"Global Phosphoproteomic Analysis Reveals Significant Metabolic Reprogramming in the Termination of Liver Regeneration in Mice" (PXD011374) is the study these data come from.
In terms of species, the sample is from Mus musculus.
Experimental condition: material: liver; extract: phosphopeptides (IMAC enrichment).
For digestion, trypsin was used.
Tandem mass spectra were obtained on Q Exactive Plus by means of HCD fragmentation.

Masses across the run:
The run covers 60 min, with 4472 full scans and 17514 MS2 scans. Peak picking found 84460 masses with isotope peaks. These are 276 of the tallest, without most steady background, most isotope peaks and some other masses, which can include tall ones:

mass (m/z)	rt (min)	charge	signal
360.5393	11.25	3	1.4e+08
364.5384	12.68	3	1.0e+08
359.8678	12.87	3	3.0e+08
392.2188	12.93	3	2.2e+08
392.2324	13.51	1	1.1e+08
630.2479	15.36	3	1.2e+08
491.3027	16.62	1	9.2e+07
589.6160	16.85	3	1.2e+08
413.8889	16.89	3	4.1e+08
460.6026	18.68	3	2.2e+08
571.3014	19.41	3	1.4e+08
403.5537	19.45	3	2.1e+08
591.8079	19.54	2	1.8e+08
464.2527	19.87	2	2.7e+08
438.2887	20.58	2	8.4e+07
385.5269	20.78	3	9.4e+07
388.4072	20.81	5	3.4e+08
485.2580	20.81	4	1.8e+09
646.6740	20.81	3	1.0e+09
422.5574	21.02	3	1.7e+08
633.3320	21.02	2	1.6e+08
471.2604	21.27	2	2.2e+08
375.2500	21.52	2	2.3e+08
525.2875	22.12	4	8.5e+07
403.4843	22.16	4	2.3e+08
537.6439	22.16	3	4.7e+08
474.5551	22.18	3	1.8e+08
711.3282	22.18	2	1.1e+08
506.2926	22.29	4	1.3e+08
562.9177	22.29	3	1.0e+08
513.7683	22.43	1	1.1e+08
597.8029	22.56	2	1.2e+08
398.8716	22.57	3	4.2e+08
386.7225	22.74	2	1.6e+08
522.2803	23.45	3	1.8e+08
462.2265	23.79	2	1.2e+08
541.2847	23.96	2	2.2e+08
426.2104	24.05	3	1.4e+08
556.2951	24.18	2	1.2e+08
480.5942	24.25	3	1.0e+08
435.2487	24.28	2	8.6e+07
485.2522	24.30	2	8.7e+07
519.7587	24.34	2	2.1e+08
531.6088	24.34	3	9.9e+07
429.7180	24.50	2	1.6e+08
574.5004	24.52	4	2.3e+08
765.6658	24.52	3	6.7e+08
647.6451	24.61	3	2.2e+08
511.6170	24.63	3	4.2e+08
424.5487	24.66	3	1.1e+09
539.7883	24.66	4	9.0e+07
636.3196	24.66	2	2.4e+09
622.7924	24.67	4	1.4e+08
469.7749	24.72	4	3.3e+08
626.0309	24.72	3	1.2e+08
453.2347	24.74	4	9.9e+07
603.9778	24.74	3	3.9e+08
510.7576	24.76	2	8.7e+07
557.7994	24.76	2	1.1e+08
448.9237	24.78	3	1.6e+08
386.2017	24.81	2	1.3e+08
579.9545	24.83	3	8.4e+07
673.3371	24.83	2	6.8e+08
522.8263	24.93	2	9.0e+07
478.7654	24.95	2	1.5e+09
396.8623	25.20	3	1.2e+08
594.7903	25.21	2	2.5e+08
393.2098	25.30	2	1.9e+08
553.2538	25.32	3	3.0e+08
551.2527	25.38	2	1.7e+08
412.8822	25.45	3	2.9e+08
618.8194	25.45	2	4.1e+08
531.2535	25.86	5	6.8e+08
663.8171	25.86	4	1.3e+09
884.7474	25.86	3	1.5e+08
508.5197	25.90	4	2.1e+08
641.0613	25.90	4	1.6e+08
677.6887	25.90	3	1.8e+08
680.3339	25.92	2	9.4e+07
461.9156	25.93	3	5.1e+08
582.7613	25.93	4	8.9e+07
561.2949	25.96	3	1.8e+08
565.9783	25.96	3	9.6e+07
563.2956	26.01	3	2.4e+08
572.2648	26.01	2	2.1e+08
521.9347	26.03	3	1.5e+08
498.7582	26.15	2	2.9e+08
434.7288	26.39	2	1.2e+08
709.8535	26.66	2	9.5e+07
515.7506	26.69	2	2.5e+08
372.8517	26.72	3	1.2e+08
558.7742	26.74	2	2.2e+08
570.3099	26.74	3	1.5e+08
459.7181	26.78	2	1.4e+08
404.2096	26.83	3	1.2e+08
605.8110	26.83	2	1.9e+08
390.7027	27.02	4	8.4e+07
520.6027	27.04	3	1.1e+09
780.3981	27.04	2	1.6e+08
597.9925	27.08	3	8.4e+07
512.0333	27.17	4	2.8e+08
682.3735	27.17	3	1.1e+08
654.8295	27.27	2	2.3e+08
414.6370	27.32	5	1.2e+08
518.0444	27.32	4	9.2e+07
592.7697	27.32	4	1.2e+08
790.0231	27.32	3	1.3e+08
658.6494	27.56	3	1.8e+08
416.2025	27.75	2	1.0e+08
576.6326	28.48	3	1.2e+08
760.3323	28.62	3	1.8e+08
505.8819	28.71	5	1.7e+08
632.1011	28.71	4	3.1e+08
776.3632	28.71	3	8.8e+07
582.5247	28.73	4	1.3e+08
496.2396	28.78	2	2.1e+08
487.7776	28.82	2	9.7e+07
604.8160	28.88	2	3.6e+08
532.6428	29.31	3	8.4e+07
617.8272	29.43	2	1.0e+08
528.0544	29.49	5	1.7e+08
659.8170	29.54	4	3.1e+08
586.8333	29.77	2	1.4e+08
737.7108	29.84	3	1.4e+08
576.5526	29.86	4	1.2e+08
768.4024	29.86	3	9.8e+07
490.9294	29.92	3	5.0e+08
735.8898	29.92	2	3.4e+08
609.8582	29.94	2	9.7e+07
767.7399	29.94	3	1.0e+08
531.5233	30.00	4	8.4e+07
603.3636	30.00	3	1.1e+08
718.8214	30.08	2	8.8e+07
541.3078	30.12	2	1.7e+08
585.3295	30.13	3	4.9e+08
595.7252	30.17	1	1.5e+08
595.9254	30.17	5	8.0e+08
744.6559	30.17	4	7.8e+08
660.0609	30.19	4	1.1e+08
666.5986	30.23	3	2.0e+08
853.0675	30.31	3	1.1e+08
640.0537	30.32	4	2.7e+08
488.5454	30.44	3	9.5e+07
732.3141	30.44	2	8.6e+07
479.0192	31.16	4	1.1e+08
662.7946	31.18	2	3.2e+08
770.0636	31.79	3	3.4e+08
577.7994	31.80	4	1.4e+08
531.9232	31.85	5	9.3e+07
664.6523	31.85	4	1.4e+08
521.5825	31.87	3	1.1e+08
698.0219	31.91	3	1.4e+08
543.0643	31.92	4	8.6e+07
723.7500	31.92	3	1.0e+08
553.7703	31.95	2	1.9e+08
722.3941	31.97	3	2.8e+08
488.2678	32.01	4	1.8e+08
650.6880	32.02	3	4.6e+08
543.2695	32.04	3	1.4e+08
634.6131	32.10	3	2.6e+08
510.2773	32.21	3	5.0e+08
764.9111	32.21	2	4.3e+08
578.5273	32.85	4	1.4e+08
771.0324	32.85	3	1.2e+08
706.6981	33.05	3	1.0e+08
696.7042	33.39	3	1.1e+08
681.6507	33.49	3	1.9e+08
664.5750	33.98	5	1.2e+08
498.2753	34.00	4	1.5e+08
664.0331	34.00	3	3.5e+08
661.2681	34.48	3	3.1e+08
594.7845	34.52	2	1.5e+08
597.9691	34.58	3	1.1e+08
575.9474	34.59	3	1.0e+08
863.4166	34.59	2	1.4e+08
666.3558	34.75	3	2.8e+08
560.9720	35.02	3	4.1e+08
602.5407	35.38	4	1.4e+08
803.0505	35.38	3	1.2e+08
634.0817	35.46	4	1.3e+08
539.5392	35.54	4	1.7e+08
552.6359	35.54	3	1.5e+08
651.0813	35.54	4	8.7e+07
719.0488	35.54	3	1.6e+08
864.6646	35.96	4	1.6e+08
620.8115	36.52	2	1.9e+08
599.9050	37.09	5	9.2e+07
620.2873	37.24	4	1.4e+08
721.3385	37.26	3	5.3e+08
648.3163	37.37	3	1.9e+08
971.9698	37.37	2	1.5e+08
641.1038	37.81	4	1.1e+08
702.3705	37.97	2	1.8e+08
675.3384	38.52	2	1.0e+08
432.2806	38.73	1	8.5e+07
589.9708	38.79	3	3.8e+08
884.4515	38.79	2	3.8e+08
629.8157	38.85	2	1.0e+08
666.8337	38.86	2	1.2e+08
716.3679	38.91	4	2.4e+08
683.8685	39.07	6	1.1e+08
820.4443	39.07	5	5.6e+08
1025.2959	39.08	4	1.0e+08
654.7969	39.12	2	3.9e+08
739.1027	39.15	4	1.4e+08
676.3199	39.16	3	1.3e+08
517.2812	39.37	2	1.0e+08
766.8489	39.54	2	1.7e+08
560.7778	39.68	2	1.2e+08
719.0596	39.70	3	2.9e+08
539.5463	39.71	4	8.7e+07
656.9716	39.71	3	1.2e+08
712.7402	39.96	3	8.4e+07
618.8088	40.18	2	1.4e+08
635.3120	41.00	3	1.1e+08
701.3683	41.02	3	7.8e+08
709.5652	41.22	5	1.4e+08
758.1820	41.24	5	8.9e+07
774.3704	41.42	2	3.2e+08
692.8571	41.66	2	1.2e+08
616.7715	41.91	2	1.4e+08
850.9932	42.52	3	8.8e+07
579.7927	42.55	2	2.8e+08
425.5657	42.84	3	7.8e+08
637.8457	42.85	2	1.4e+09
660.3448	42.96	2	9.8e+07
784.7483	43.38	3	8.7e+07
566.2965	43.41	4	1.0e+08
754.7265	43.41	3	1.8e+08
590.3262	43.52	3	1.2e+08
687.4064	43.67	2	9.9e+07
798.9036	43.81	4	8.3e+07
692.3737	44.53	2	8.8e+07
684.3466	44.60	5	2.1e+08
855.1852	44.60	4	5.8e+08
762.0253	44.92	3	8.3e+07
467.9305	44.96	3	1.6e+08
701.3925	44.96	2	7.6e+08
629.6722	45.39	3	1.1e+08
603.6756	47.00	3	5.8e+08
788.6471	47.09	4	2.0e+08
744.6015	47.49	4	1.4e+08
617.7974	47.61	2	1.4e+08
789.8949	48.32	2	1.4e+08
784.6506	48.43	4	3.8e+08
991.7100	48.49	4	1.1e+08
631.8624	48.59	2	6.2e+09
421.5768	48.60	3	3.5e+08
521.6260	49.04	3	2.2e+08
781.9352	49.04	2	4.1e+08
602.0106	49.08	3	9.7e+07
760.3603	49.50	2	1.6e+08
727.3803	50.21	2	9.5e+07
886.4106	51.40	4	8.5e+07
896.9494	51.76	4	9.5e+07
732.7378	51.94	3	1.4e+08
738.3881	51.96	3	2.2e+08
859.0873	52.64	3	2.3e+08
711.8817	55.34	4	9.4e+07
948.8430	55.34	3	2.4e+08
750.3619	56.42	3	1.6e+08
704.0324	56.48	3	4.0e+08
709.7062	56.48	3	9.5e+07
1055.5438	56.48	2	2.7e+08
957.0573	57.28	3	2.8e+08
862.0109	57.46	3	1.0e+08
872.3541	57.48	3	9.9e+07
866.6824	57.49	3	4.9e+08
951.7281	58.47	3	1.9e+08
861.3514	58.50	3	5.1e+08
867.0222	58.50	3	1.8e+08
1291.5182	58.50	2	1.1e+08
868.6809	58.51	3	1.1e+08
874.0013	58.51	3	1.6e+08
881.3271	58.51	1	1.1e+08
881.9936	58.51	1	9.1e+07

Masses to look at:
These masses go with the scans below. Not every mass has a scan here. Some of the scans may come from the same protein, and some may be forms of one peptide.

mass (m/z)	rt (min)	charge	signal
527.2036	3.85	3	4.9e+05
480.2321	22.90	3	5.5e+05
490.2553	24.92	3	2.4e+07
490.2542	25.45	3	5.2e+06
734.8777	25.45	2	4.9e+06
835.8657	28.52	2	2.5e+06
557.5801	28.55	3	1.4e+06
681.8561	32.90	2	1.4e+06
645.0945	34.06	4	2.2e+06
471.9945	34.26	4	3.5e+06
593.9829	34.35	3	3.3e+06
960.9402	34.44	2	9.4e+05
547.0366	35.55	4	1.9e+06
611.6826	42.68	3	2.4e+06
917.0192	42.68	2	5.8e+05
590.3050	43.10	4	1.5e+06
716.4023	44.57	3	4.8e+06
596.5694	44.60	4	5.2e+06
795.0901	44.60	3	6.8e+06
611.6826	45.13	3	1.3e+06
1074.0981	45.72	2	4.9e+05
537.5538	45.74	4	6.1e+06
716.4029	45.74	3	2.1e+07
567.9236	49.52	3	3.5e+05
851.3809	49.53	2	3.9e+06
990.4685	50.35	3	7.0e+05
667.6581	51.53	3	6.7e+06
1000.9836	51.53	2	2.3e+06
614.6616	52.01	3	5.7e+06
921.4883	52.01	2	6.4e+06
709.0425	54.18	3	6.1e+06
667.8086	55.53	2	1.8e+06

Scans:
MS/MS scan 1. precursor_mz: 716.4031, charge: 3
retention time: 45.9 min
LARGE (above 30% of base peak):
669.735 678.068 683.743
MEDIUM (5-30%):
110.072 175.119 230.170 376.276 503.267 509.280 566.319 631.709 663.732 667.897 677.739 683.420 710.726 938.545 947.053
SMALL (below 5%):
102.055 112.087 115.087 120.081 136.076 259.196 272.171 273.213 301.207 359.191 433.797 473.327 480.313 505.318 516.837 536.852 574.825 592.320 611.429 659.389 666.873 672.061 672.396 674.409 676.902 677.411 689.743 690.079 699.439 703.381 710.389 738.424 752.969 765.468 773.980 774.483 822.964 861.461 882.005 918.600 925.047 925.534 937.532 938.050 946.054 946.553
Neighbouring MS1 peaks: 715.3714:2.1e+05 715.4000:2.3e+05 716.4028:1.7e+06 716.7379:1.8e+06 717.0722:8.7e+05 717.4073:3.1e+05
Potential peptides:
1. (tmt)-ASDSLSARPS(ph)VRPLLLR, probability 0.99
From: Phospholipid-transporting ATPase 11C (Atp11c, Q9QZW0)
Peak annotations: R-17 immonium at 112.087, y1 at 175.119, intact tag at 230.170, a1 at 273.213, b1 at 301.207, int. SLSA at 359.191, y7(2+) at 433.797, b3 at 503.267, b8(2+) at 509.280, y9-98(2+) at 516.837, b10-98(2+) at 592.320, y5 at 611.429, precursor-98(3+) at 683.743, b5 at 703.381, precursor-17(3+) at 710.726, y14-98(2+) at 773.980, y14-98(2+) 13C at 774.483, y14(2+) at 822.964, b16-98(2+) at 938.050, b16-98(2+) 13C at 938.545

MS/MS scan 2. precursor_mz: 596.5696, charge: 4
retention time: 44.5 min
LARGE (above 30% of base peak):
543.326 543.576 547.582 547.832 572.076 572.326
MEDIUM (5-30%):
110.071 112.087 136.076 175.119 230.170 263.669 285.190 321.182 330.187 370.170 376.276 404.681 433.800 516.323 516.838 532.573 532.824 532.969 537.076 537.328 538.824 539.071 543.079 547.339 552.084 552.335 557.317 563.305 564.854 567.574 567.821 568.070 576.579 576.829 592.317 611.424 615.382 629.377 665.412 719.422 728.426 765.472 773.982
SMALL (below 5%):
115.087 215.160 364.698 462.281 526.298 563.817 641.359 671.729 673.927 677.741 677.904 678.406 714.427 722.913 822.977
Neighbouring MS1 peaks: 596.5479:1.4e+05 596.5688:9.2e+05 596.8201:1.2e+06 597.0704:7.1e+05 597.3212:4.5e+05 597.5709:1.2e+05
Relative to scan 1, this peptide measures about 236.06 Da heavier. Shared peaks include scan 1's y1, y5, y7(2+) and y14(2+).
Potential peptides:
1. (tmt)-RAS(ph)DSLSARPS(ph)VRPLLLR, probability 0.85
From: Phospholipid-transporting ATPase 11C (Atp11c, Q9QZW0)
Peak annotations: R-17 immonium at 112.087, y1 at 175.119, intact tag at 230.170, b3-98(2+) at 263.669, b4-98(2+) at 321.182, b5-98(2+) at 364.698, b4(2+) at 370.170, b5-18(2+) at 404.681, y7(2+) at 433.800, y9-98(2+) at 516.838, y9-17(2+) at 557.317, precursor-98(4+) at 572.076, precursor-98(4+) 13C at 572.326, precursor-17(4+) at 592.317, y5 at 611.424, b4-98 at 641.359, y12-98(2+) at 673.927, y12(2+) at 722.913, y14-98(2+) at 773.982, y14(2+) at 822.977

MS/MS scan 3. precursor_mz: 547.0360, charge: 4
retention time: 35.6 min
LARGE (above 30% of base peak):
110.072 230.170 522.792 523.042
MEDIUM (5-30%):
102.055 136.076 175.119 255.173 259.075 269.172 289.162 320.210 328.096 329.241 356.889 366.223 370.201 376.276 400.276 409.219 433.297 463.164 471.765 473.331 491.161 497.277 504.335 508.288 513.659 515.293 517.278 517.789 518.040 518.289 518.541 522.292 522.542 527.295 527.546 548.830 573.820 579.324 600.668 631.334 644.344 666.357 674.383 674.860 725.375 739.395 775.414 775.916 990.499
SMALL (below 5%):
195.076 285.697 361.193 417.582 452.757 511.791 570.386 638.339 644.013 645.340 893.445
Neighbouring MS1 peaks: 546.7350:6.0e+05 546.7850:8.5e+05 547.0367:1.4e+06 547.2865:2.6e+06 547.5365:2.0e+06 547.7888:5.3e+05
Potential peptides:
1. (tmt)-VAHSDK(tmt)PGS(ph)TSAVSFR as its M+1 isotope, probability 0.55
2. (tmt)-VAHSDK(tmt)PGST(ph)SAVSFR as its M+1 isotope, probability 0.40
3. (tmt)-VAHSDK(tmt)PGSTS(ph)AVSFR as its M+1 isotope, probability 0.05
From: Vesicle-associated membrane protein-associated protein A (Vapa, Q9WV55)
Peak annotations for the leading candidate: H immonium at 110.072, y1 at 175.119, intact tag at 230.170, b3(2+) at 269.172, b1 at 329.241, b5-18(2+) at 361.193, b6(3+) at 366.223, b5(2+) at 370.201, b2 at 400.276, y3 at 409.219, b8(3+) at 417.582, y4 at 508.288, precursor-98(4+) at 522.292, precursor-98(4+) 13C at 522.542, b6(2+) at 548.830, y5 at 579.324, y6 at 666.357, y11-98(2+) at 674.383, b5 at 739.395, y13-98(2+) at 775.414, y13-98(2+) 13C at 775.916, y9-98 at 893.445, y10-98 at 990.499

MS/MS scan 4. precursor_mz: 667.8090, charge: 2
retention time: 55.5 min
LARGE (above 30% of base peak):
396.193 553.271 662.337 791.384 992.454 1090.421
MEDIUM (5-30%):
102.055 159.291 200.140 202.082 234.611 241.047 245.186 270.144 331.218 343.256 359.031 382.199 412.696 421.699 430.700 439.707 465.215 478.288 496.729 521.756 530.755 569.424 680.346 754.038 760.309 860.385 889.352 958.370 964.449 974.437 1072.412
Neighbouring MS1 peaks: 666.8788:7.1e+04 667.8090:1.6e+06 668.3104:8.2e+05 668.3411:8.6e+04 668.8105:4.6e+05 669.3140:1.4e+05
Potential peptides:
1. (tmt)-TFS(ph)DESNIL, probability 0.99
From: Phospholipid-transporting ATPase 11C (Atp11c, Q9QZW0)
Peak annotations: E immonium at 102.055, int. SN at 202.082, y2 at 245.186, b1 at 331.218, b2 at 478.288, b4-98 at 662.337, b4 at 760.309, b5-98 at 791.384, b5 at 889.352, b6-18 at 958.370, b7-98 at 992.454, b7-18 at 1072.412, b7 at 1090.421

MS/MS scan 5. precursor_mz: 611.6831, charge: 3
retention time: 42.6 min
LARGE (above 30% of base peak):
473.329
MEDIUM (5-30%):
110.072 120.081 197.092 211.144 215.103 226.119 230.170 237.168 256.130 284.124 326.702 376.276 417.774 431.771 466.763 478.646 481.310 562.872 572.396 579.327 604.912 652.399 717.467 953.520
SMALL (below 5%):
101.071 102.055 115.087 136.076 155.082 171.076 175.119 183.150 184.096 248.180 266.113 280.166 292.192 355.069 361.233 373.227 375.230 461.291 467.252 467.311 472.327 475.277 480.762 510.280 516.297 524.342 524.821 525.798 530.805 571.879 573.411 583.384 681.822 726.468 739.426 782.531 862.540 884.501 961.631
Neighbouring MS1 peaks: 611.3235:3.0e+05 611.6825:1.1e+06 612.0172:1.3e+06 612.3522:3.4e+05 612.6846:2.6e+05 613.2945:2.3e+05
Potential peptides:
1. (ac)-ATSPQK(tmt)S(ph)PLVPK(tmt), probability 0.99
From: Alpha-parvin (Parva, Q9EPC1)
Peak annotations: Q immonium at 101.071, int. PL-28 at 183.150, b2-18 at 197.092, int. PL at 211.144, b2 at 215.103, int. PQ at 226.119, intact tag at 230.170, y2(2+) at 237.168, b3-18 at 284.124, y1 at 376.276, y2 at 473.329, y3 at 572.396, y7-98(2+) at 604.912, y9-98(2+) at 717.467, y5 at 782.531, b6 at 884.501, b7-98 at 953.520

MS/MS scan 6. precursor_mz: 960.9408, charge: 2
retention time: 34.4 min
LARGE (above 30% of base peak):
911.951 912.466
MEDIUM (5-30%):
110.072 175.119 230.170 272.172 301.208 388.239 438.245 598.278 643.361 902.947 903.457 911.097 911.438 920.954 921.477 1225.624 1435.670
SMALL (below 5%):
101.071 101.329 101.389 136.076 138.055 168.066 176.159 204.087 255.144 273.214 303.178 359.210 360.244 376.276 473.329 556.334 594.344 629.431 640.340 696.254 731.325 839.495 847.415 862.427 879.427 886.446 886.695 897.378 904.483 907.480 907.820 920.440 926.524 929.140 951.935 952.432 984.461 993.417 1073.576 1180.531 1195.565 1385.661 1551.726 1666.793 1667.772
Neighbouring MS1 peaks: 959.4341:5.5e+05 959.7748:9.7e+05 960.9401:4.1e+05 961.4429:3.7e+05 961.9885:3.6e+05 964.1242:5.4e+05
Potential peptides:
1. (tmt)-ASPASPVSPSDC(cam)PS(ph)PR, probability 0.99
From: SAM and SH3 domain-containing protein 1 (Sash1, P59808)
Peak annotations: y1 at 175.119, intact tag at 230.170, y2-17 at 255.144, y2 at 272.172, a1 at 273.214, b1 at 301.208, a2 at 360.244, b2 at 388.239, y4-98 at 438.245, b4 at 556.334, y5-98 at 598.278, b5 at 643.361, y5 at 696.254, precursor-98(2+) at 911.951, b8 at 926.524, precursor-18(2+) at 951.935, precursor-17(2+) at 952.432, b11 at 1225.624, b12 at 1385.661, y14-98 at 1435.670, b14-98 at 1551.726

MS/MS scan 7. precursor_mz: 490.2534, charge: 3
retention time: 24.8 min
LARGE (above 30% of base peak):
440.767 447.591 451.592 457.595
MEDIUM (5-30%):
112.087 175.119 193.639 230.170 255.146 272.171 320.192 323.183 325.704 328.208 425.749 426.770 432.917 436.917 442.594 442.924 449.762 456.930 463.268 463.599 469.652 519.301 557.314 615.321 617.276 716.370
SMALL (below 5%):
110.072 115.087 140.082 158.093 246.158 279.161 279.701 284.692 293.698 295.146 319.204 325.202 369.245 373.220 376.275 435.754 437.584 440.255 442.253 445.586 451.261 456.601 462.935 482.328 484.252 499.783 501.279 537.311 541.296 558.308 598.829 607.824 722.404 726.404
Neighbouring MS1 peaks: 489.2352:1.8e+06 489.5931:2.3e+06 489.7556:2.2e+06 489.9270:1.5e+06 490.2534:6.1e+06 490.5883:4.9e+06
Potential peptides:
1. (tmt)-RLSS(ph)TGGQTPR, probability 0.55
2. (tmt)-RLS(ph)STGGQTPR, probability 0.45
From: Protein IWS1 homolog (Iws1, Q8C1D8)
Peak annotations for the leading candidate: R-17 immonium at 112.087, y1-17 at 158.093, y1 at 175.119, b1(2+) at 193.639, intact tag at 230.170, y2-17 at 255.146, y2 at 272.171, b3-18(2+) at 284.692, b3(2+) at 293.698, b4-98(2+) at 328.208, y3 at 373.220, b7-98(2+) at 435.754, precursor-98(3+) at 457.595, b2-17 at 482.328, precursor-18(3+) at 484.252, b8-98(2+) at 499.783, y4 at 501.279, b10-98(2+) at 598.829, y6 at 615.321, y7 at 716.370

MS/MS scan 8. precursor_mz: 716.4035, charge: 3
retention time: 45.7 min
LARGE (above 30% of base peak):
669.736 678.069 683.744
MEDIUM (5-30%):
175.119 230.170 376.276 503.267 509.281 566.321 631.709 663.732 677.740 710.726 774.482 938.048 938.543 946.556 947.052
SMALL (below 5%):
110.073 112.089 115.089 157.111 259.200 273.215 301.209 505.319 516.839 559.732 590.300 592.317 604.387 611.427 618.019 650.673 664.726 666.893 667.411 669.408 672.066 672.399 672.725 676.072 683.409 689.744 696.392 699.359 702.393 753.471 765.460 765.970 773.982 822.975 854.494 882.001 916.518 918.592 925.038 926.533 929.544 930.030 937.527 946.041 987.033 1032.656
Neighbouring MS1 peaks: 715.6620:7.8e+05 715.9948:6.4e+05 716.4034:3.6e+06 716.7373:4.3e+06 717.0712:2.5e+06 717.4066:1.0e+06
Same precursor as scan 1 and at about the same time. Recurring here: that scan's b1, b3, b8(2+), y1, y5 and y14(2+).
Potential peptides:
1. (tmt)-ASDSLSARPS(ph)VRPLLLR, probability 0.90
From: Phospholipid-transporting ATPase 11C (Atp11c, Q9QZW0)
Peak annotations: y1-18 at 157.111, y1 at 175.119, intact tag at 230.170, a1 at 273.215, b1 at 301.209, b3 at 503.267, b8(2+) at 509.281, y9-98(2+) at 516.839, b4 at 590.300, b10-98(2+) at 592.317, y5 at 611.427, precursor-98(3+) at 683.744, precursor-17(3+) at 710.726, y14-98(2+) at 773.982, y14-98(2+) 13C at 774.482, y14(2+) at 822.975, b16-98(2+) at 938.048, b16-98(2+) 13C at 938.543, b16(2+) at 987.033

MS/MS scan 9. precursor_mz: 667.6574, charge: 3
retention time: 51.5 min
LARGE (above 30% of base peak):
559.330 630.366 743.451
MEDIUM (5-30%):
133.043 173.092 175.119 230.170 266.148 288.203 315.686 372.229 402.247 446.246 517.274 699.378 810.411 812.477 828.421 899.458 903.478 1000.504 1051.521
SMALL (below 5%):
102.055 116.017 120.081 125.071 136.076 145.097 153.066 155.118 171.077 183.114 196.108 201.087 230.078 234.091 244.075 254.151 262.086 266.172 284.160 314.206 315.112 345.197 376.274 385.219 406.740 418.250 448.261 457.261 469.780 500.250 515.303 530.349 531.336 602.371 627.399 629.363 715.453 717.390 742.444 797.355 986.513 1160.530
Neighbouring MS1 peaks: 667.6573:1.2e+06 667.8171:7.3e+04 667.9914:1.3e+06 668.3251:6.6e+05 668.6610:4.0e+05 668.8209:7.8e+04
Potential peptides:
1. (tmt)-DTIALC(cam)TAES(ph)IDNLR, probability 0.99
From: Phospholipid-transporting ATPase 11C (Atp11c, Q9QZW0)
Peak annotations: E immonium at 102.055, C(cam) immonium at 133.043, int. TA-28 at 145.097, int. TA at 173.092, y1 at 175.119, int. AE at 201.087, int. DN at 230.078, intact tag at 230.170, int. C(cam)T-28 at 234.091, int. C(cam)T-18 at 244.075, int. C(cam)T at 262.086, y2 at 288.203, y5(2+) at 315.686, b1 at 345.197, y3-17 at 385.219, y3 at 402.247, a2 at 418.250, b2 at 446.246, y4-17 at 500.250, y4 at 517.274, a3 at 531.336, b3 at 559.330, a4 at 602.371, b4 at 630.366, y6-98 at 699.378, a5 at 715.453, b5 at 743.451, y6 at 797.355, y7-98 at 828.421, y8-98 at 899.458, b6 at 903.478, b7-18 at 986.513, y9-98 at 1000.504, y10-98 at 1160.530

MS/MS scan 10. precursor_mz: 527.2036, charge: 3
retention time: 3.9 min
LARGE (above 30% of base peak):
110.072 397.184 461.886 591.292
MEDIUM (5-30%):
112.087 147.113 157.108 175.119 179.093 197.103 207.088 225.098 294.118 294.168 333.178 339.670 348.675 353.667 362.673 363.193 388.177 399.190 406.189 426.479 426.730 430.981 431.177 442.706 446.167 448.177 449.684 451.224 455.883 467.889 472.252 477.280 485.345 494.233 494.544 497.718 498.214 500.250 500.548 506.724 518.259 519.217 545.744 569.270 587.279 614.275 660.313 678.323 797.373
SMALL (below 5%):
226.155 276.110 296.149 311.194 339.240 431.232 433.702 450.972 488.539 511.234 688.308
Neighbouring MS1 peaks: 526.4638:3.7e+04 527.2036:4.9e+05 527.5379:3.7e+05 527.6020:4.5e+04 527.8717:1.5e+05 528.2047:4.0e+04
Potential peptides: no confident match

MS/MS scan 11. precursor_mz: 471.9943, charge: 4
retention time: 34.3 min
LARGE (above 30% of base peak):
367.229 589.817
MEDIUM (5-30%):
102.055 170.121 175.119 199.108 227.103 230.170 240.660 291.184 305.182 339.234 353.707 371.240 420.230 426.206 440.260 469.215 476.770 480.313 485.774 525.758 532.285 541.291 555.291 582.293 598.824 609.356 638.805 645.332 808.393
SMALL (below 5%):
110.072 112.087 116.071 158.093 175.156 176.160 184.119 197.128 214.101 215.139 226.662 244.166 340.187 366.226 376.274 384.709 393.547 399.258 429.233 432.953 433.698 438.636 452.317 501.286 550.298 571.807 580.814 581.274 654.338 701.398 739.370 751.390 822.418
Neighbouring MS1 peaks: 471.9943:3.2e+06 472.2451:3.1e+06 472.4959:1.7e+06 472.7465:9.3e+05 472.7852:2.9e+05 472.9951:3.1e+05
Potential peptides:
1. (tmt)-HIEPELAGRDS(ph)PVR, probability 0.99
From: Vacuolar fusion protein CCZ1 homolog (Ccz1, Q8C1Y8)
Peak annotations: E immonium at 102.055, H immonium at 110.072, R-17 immonium at 112.087, y1-17 at 158.093, y1 at 175.119, b1(2+) at 184.119, int. PV at 197.128, int. EP-28 at 199.108, int. EP at 227.103, intact tag at 230.170, b2(2+) at 240.660, b3(2+) at 305.182, a1 at 339.234, int. IEP at 340.187, b4(2+) at 353.707, b1 at 367.229, y3 at 371.240, y7-98(2+) at 384.709, y8-98(2+) at 420.230, y11(3+) at 426.206, y7(2+) at 433.698, y4-98 at 440.260, a2 at 452.317, y8(2+) at 469.215, y9-98(2+) at 476.770, b2 at 480.313, b7-18(2+) at 501.286, y9(2+) at 525.758, y10-98(2+) at 541.291, y5-98 at 555.291, y10-18(2+) at 581.274, y11-98(2+) at 589.817, b3 at 609.356, y11(2+) at 638.805, y12-98(2+) at 654.338

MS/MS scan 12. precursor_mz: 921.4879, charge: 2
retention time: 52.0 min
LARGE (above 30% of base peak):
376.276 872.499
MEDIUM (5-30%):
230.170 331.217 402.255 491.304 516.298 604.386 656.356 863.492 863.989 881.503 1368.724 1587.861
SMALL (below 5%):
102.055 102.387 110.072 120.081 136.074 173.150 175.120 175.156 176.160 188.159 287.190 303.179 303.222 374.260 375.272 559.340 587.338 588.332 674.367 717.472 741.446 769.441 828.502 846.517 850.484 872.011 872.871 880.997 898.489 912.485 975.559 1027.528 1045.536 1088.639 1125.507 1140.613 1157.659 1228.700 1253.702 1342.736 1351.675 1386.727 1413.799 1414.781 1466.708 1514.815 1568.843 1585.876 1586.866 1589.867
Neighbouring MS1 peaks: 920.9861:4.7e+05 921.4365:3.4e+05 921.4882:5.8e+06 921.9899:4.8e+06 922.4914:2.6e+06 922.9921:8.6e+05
Potential peptides:
1. (tmt)-TANAS(ph)LEEIIDK(tmt), probability 0.99
From: Intermembrane lipid transfer protein VPS13C (Vps13c, Q8BX70)
Peak annotations: E immonium at 102.055, intact tag at 230.170, a1 at 303.222, b1 at 331.217, a2 at 374.260, y1 at 376.276, b2 at 402.255, y2 at 491.304, b3 at 516.298, a4 at 559.340, b4 at 587.338, y3 at 604.386, b5-98 at 656.356, y4 at 717.472, b6-98 at 769.441, y5-18 at 828.502, y5 at 846.517, precursor-98(2+) at 872.499, b7-98 at 898.489, precursor-18(2+) at 912.485, y6 at 975.559, b8-98 at 1027.528, y7 at 1088.639, b8 at 1125.507, b9-98 at 1140.613, y8-98 at 1157.659, y9-98 at 1228.700, b10-98 at 1253.702, y10-98 at 1342.736, b10 at 1351.675, b11-98 at 1368.724, b11 at 1466.708

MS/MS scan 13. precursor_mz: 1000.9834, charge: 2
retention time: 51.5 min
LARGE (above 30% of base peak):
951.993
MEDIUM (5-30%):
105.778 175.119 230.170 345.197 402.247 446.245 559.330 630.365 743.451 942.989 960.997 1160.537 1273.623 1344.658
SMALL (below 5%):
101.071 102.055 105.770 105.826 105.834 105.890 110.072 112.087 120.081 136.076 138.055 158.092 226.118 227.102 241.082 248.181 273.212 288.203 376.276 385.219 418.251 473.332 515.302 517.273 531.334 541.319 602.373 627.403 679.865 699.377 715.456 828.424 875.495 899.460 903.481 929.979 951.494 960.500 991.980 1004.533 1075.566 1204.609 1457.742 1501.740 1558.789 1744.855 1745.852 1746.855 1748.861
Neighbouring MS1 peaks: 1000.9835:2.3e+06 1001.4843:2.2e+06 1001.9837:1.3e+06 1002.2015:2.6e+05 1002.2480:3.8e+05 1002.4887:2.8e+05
The same neutral mass as scan 9, in a different charge state and at about the same time. The peaks in common include that scan's b3, b4, b5, b6, y1, y2, y3 and y4.
Potential peptides:
1. (tmt)-DTIALC(cam)TAES(ph)IDNLR, probability 0.98
From: Phospholipid-transporting ATPase 11C (Atp11c, Q9QZW0)
Peak annotations: E immonium at 102.055, R-17 immonium at 112.087, y1-17 at 158.092, y1 at 175.119, intact tag at 230.170, y2 at 288.203, b1 at 345.197, y3-17 at 385.219, y3 at 402.247, a2 at 418.251, b2 at 446.245, y4 at 517.273, a3 at 531.334, b3-18 at 541.319, b3 at 559.330, a4 at 602.373, b4 at 630.365, y6-98 at 699.377, a5 at 715.456, b5 at 743.451, y7-98 at 828.424, y8-98 at 899.460, b6 at 903.481, precursor-98(2+) at 951.993, precursor-18(2+) at 991.980, b7 at 1004.533, b8 at 1075.566, y10-98 at 1160.537, b9 at 1204.609, b10-98 at 1273.623, y12-98 at 1344.658, y13-98 at 1457.742, b12-98 at 1501.740, y14-98 at 1558.789

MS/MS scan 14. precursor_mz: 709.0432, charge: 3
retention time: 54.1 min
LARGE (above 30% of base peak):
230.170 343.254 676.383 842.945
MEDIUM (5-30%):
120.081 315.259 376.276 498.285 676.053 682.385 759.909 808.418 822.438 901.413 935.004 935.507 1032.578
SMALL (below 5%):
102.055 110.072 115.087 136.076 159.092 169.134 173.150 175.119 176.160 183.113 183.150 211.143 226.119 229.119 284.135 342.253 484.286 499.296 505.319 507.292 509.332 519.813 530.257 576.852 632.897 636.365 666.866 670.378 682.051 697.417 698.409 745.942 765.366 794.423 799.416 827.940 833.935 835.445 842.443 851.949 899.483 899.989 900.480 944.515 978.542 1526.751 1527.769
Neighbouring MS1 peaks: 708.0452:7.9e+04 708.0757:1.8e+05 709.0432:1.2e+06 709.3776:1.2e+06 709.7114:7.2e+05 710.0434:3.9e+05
Potential peptides:
1. (tmt)-IPS(ph)WSGRPIWMEK(tmt), probability 0.99
From: Serine/threonine-protein kinase D3 (Prkd3, Q8K1Y2)
Peak annotations: E immonium at 102.055, W immonium at 159.092, int. PI-28 at 183.150, int. PI at 211.143, intact tag at 230.170, a1 at 315.259, b1 at 343.254, y1 at 376.276, b7-98(2+) at 498.285, y2 at 505.319, b3-98 at 509.332, y3 at 636.365, y9(2+) at 666.866, precursor-98(3+) at 676.383, y10(2+) at 759.909, y11-98(2+) at 794.423, y4 at 822.438, y12-98(2+) at 842.945, y6 at 1032.578

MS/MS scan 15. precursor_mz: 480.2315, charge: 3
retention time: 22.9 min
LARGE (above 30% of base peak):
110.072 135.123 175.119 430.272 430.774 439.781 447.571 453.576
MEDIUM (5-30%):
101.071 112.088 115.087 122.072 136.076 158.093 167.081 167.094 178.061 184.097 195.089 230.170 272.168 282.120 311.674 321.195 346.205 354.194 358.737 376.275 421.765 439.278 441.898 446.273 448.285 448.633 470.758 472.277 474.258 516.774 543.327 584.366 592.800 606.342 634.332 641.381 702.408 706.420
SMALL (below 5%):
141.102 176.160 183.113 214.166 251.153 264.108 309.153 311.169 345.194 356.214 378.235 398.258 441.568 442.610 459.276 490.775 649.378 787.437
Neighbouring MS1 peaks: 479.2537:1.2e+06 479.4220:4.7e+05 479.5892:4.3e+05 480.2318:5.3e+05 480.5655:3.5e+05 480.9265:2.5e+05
Potential peptides:
1. (tmt)-DRHS(ph)PFSQR, probability 0.90
From: Zinc finger protein 608 (Znf608, Q56A10)
Peak annotations: Q immonium at 101.071, H immonium at 110.072, R-17 immonium at 112.088, y1-17 at 158.093, y1 at 175.119, intact tag at 230.170, b2(2+) at 251.153, y5-17(2+) at 309.153, b3-17(2+) at 311.169, b1 at 345.194, b4-98(2+) at 354.194, precursor-98(3+) at 447.571, y5 at 634.332

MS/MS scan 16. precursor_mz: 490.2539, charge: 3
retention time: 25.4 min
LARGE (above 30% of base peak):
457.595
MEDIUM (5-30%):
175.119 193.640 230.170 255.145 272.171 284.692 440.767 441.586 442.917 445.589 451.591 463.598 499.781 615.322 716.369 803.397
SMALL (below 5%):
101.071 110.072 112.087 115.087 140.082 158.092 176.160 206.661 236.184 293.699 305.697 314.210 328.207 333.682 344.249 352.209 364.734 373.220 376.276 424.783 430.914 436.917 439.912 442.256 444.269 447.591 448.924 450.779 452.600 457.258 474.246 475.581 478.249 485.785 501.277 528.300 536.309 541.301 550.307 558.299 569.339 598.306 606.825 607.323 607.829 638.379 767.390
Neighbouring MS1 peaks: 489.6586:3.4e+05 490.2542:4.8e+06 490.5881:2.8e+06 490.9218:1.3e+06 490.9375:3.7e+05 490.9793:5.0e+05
Potential peptides:
1. (tmt)-RLS(ph)STGGQTPR, probability 0.98
From: Protein IWS1 homolog (Iws1, Q8C1D8)
Peak annotations: Q immonium at 101.071, R-17 immonium at 112.087, y1-17 at 158.092, y1 at 175.119, b1(2+) at 193.640, intact tag at 230.170, y2-17 at 255.145, y2 at 272.171, b3-98(2+) at 284.692, b4-98(2+) at 328.207, b3(2+) at 333.682, y3 at 373.220, precursor-98(3+) at 457.595, b8-98(2+) at 499.781, y4 at 501.277, b9-98(2+) at 550.307, y5 at 558.299, y6 at 615.322, y7 at 716.369, y8 at 803.397

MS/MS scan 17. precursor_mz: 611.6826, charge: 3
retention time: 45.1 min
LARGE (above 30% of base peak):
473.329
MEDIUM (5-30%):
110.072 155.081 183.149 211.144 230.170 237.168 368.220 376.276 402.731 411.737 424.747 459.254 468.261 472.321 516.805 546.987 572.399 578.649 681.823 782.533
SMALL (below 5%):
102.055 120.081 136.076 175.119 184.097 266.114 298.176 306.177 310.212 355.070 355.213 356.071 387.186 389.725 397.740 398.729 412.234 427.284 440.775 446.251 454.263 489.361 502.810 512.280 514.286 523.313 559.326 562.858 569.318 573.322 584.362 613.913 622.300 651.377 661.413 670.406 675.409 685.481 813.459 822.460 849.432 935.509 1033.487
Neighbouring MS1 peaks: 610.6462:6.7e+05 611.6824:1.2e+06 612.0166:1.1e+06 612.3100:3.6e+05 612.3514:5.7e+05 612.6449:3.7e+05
Same precursor as scan 5, but 2 min later. A modification may sit on another residue here, which would move the fragments between the two sites. Shared peaks include that scan's y1, y2, y2(2+), y3 and y5.
Potential peptides:
1. (ac)-ATS(ph)PQK(tmt)SPLVPK(tmt), probability 0.80
2. (ac)-ATSPQK(tmt)S(ph)PLVPK(tmt), probability 0.10
3. (ac)-AT(ph)SPQK(tmt)SPLVPK(tmt), probability 0.10
From: Alpha-parvin (Parva, Q9EPC1)
Peak annotations for the leading candidate: intact tag at 230.170, y2(2+) at 237.168, int. SPL at 298.176, int. PLV at 310.212, y1 at 376.276, y2 at 473.329, y3 at 572.399, y7(2+) at 613.913, int. PQK(tmt)S at 670.406, y4 at 685.481, y5 at 782.533, b7-18 at 1033.487

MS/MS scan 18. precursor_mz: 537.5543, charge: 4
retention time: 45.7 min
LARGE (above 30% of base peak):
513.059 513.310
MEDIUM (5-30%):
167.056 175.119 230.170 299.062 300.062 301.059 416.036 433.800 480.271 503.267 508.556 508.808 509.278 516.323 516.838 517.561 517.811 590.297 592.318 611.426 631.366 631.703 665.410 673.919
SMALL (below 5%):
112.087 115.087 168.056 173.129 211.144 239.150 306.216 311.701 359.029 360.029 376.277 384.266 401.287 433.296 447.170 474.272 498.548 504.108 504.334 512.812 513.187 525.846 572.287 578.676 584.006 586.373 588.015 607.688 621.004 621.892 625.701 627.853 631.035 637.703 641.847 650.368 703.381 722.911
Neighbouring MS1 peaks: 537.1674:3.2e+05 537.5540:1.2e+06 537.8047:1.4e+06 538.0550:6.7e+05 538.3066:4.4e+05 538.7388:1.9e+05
The same neutral mass as scan 8, in a different charge state and at about the same time. The peaks in common include scan 8's b3, b4, b8(2+), y1 and y5.
Potential peptides:
1. (tmt)-ASDSLSARPS(ph)VRPLLLR, probability 0.98
From: Phospholipid-transporting ATPase 11C (Atp11c, Q9QZW0)
Peak annotations: R-17 immonium at 112.087, y1 at 175.119, int. PL at 211.144, intact tag at 230.170, y5(2+) at 306.216, y6(2+) at 384.266, y3 at 401.287, y7(2+) at 433.800, b3 at 503.267, b8(2+) at 509.278, precursor-98(4+) at 513.059, precursor-98(4+) 13C at 513.310, y9-98(2+) at 516.838, b4-18 at 572.287, b4 at 590.297, b10-98(2+) at 592.318, y5 at 611.426, b11-98(2+) at 641.847, y12-98(2+) at 673.919, b5 at 703.381, y12(2+) at 722.911

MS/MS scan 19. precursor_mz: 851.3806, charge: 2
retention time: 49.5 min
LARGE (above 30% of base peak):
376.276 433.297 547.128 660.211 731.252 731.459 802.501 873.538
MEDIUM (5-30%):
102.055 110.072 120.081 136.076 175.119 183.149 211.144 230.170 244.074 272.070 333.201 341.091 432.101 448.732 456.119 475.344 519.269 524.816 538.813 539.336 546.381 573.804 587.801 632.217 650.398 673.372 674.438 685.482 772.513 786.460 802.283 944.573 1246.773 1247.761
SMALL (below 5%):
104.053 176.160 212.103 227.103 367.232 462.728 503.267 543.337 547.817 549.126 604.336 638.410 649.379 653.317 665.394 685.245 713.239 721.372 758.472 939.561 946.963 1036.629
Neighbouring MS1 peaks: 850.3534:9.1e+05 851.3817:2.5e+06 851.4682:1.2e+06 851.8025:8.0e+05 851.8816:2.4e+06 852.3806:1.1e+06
Potential peptides:
1. (ac)-S(ph)C(cam)C(cam)DLAAAGQLGK(tmt), probability 0.99
From: Neurochondrin (Ncdn, Q9Z0E0)
Peak annotations: intact tag at 230.170, b2-98 at 272.070, y1 at 376.276, b3-98 at 432.101, y2 at 433.297, y3 at 546.381, b4-98 at 547.128, b5-98 at 660.211, y4 at 674.438, b6-98 at 731.252, y5 at 731.459, b7-98 at 802.283, y6 at 802.501, y7 at 873.538, y8 at 944.573

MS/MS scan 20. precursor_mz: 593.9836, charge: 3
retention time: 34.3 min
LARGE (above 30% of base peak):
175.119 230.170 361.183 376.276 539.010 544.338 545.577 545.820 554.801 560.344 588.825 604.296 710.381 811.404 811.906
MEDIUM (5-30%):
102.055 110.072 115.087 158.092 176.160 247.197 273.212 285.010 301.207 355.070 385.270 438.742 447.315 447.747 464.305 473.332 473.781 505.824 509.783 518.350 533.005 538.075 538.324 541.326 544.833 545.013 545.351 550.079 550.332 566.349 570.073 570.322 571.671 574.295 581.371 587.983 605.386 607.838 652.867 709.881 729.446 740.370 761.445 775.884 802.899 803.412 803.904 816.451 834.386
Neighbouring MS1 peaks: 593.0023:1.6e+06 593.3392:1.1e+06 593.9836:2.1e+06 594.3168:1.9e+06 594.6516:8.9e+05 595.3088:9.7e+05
Potential peptides:
1. (tmt)-AMGDTEIK(tmt)DGER, probability 0.99
From: Coatomer subunit beta' (Copb2, O55029)
Peak annotations: E immonium at 102.055, y1-17 at 158.092, y1 at 175.119, intact tag at 230.170, a1 at 273.212, b1 at 301.207, y3 at 361.183, y6(2+) at 473.781, precursor-18(3+) at 587.983, y8(2+) at 588.825, b4 at 604.296, b8(2+) at 652.867, b9(2+) at 710.381, y11(2+) at 740.370, b11(2+) at 803.412, b6 at 834.386

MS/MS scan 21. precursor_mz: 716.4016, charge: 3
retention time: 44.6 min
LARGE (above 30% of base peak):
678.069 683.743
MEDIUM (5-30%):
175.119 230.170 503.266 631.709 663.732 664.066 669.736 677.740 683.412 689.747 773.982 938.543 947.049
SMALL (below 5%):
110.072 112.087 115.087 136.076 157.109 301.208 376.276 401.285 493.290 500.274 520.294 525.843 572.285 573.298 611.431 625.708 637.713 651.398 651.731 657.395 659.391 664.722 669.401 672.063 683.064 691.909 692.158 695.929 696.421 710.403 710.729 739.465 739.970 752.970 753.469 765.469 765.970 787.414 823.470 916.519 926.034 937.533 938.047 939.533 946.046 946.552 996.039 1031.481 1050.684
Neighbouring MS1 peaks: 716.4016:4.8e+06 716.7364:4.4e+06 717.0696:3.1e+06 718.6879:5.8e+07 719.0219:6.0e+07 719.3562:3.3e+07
The same precursor as scan 1. A modification may sit on another residue here, which would move the fragments between the two sites. Shared peaks include that scan's b1, b3, y1 and y5.
Potential peptides:
1. (tmt)-ASDS(ph)LSARPSVRPLLLR, probability 0.80
2. (tmt)-ASDSLS(ph)ARPSVRPLLLR, probability 0.10
From: Phospholipid-transporting ATPase 11C (Atp11c, Q9QZW0)
Peak annotations for the leading candidate: R-17 immonium at 112.087, y1-18 at 157.109, y1 at 175.119, intact tag at 230.170, b1 at 301.208, y3 at 401.285, b8-98(2+) at 500.274, b3 at 503.266, y9(2+) at 525.843, b4-98 at 572.285, y5 at 611.431, precursor-98(3+) at 683.743, precursor-18(3+) at 710.403, precursor-17(3+) at 710.729, y13(2+) at 739.465, y13(2+) 13C at 739.970, y14-98(2+) at 773.982, b16-98(2+) at 938.047, b16-98(2+) 13C at 938.543, y9 at 1050.684

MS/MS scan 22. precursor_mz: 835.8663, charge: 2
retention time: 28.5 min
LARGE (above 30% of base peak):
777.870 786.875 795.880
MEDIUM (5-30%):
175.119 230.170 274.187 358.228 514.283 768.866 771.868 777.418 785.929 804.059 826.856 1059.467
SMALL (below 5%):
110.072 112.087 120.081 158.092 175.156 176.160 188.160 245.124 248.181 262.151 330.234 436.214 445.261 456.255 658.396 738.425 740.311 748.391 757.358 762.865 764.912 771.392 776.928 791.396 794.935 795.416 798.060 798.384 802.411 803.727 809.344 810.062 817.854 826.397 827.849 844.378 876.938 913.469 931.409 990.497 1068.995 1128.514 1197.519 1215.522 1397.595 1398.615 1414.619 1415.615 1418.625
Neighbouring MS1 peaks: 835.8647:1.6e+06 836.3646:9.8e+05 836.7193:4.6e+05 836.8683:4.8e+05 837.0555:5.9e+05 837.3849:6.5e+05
Potential peptides:
1. (tmt)-QSS(ph)GASSSSFSSSR, probability 0.98
From: ATP-dependent RNA helicase DDX3X (Ddx3x, Q62167)
Peak annotations: R-17 immonium at 112.087, F immonium at 120.081, y1-17 at 158.092, y1 at 175.119, intact tag at 230.170, y2-17 at 245.124, y2 at 262.151, a1 at 330.234, b1 at 358.228, y4 at 436.214, b2 at 445.261, b3-98 at 514.283, b5 at 740.311, precursor-98(2+) at 786.875, b6-18 at 809.344, precursor-18(2+) at 826.856, y8 at 844.378, y9 at 931.409, y11 at 1059.467, y13-98 at 1215.522

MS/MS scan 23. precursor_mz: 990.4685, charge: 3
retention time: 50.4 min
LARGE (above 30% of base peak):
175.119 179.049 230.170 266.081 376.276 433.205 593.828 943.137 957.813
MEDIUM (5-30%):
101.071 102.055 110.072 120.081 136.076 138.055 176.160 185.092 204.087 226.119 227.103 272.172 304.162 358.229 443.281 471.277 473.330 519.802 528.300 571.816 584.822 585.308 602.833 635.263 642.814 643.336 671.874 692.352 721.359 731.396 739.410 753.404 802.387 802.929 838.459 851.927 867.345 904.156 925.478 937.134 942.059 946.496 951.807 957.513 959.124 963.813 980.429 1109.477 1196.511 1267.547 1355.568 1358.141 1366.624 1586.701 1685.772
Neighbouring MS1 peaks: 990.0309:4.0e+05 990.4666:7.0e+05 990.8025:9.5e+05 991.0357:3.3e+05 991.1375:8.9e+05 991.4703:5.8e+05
Potential peptides:
1. (tmt)-QTS(ph)K(tmt)GEDVGYVASEITMSDEER, probability 0.70
2. (tmt)-QT(ph)SK(tmt)GEDVGYVASEITMSDEER, probability 0.25
From: SAM and SH3 domain-containing protein 1 (Sash1, P59808)
Peak annotations for the leading candidate: Q immonium at 101.071, E immonium at 102.055, Y immonium at 136.076, y1 at 175.119, intact tag at 230.170, y2 at 304.162, b1 at 358.229, y3 at 433.205, b4-98(2+) at 443.281, b3-98 at 528.300, b6(2+) at 585.308, b7-98(2+) at 593.828, y5 at 635.263, b7(2+) at 642.814, b9-98(2+) at 671.874, b8(2+) at 692.352, b10-98(2+) at 753.404, b10(2+) at 802.387, b12-98(2+) at 838.459, b11(2+) at 851.927, y7 at 867.345, b14-98(2+) at 946.496, precursor-98(3+) at 957.813, y8 at 980.429, y9 at 1109.477, y10 at 1196.511, y11 at 1267.547, y12 at 1366.624, y14 at 1586.701, y15 at 1685.772

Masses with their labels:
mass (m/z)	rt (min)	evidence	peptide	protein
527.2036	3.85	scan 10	unassigned	-
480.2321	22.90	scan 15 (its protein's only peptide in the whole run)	(tmt)-DRHS(ph)PFSQR	Znf608 (rests on one peptide)
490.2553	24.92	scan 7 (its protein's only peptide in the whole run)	(tmt)-RLSS(ph)TGGQTPR (site uncertain)	Iws1 (rests on one peptide)
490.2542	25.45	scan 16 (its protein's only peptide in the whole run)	(tmt)-RLS(ph)STGGQTPR	Iws1 (rests on one peptide)
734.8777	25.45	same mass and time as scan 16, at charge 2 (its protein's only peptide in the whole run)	(tmt)-RLS(ph)STGGQTPR	Iws1 (rests on one peptide)
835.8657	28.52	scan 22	(tmt)-QSS(ph)GASSSSFSSSR	Ddx3x
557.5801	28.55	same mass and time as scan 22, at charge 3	(tmt)-QSS(ph)GASSSSFSSSR	Ddx3x
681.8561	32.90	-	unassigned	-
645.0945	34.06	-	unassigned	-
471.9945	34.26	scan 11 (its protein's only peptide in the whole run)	(tmt)-HIEPELAGRDS(ph)PVR	Ccz1 (rests on one peptide)
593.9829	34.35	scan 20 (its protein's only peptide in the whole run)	(tmt)-AMGDTEIK(tmt)DGER	Copb2 (rests on one peptide)
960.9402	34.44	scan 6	(tmt)-ASPASPVSPSDC(cam)PS(ph)PR	Sash1
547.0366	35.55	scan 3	(tmt)-VAHSDK(tmt)PGS(ph)TSAVSFR as its M+1 isotope (site uncertain)	Vapa
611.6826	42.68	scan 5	(ac)-ATSPQK(tmt)S(ph)PLVPK(tmt)	Parva
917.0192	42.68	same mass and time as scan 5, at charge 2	(ac)-ATSPQK(tmt)S(ph)PLVPK(tmt)	Parva
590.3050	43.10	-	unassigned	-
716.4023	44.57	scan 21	(tmt)-ASDS(ph)LSARPSVRPLLLR (site uncertain)	Atp11c
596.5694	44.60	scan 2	(tmt)-RAS(ph)DSLSARPS(ph)VRPLLLR	Atp11c
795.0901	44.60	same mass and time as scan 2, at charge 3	(tmt)-RAS(ph)DSLSARPS(ph)VRPLLLR	Atp11c
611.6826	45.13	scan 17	(ac)-ATS(ph)PQK(tmt)SPLVPK(tmt) (site uncertain)	Parva
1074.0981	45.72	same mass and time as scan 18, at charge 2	(tmt)-ASDSLSARPS(ph)VRPLLLR	Atp11c
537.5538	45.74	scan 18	(tmt)-ASDSLSARPS(ph)VRPLLLR	Atp11c
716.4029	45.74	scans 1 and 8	(tmt)-ASDSLSARPS(ph)VRPLLLR	Atp11c
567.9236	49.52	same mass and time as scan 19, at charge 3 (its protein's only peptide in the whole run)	(ac)-S(ph)C(cam)C(cam)DLAAAGQLGK(tmt)	Ncdn (rests on one peptide)
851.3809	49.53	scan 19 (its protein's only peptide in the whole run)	(ac)-S(ph)C(cam)C(cam)DLAAAGQLGK(tmt)	Ncdn (rests on one peptide)
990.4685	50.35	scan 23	(tmt)-QTS(ph)K(tmt)GEDVGYVASEITMSDEER (site uncertain)	Sash1
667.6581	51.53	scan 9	(tmt)-DTIALC(cam)TAES(ph)IDNLR	Atp11c
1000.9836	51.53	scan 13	(tmt)-DTIALC(cam)TAES(ph)IDNLR	Atp11c
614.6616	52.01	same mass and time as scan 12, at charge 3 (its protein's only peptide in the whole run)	(tmt)-TANAS(ph)LEEIIDK(tmt)	Vps13c (rests on one peptide)
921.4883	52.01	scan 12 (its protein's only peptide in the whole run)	(tmt)-TANAS(ph)LEEIIDK(tmt)	Vps13c (rests on one peptide)
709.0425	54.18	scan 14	(tmt)-IPS(ph)WSGRPIWMEK(tmt)	Prkd3
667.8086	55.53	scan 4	(tmt)-TFS(ph)DESNIL	Atp11c

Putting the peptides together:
- Scans 1, 2, 4, 8, 9, 13, 18 and 21: 4 peptides of Phospholipid-transporting ATPase 11C (Atp11c, Q9QZW0). These scans cover residues 192-206 and 1103-1129 of its 1129 residues.
- Scans 6 and 23: 2 peptides of SAM and SH3 domain-containing protein 1 (Sash1, P59808). These scans cover residues 161-182 and 1007-1022 of its 1230 residues.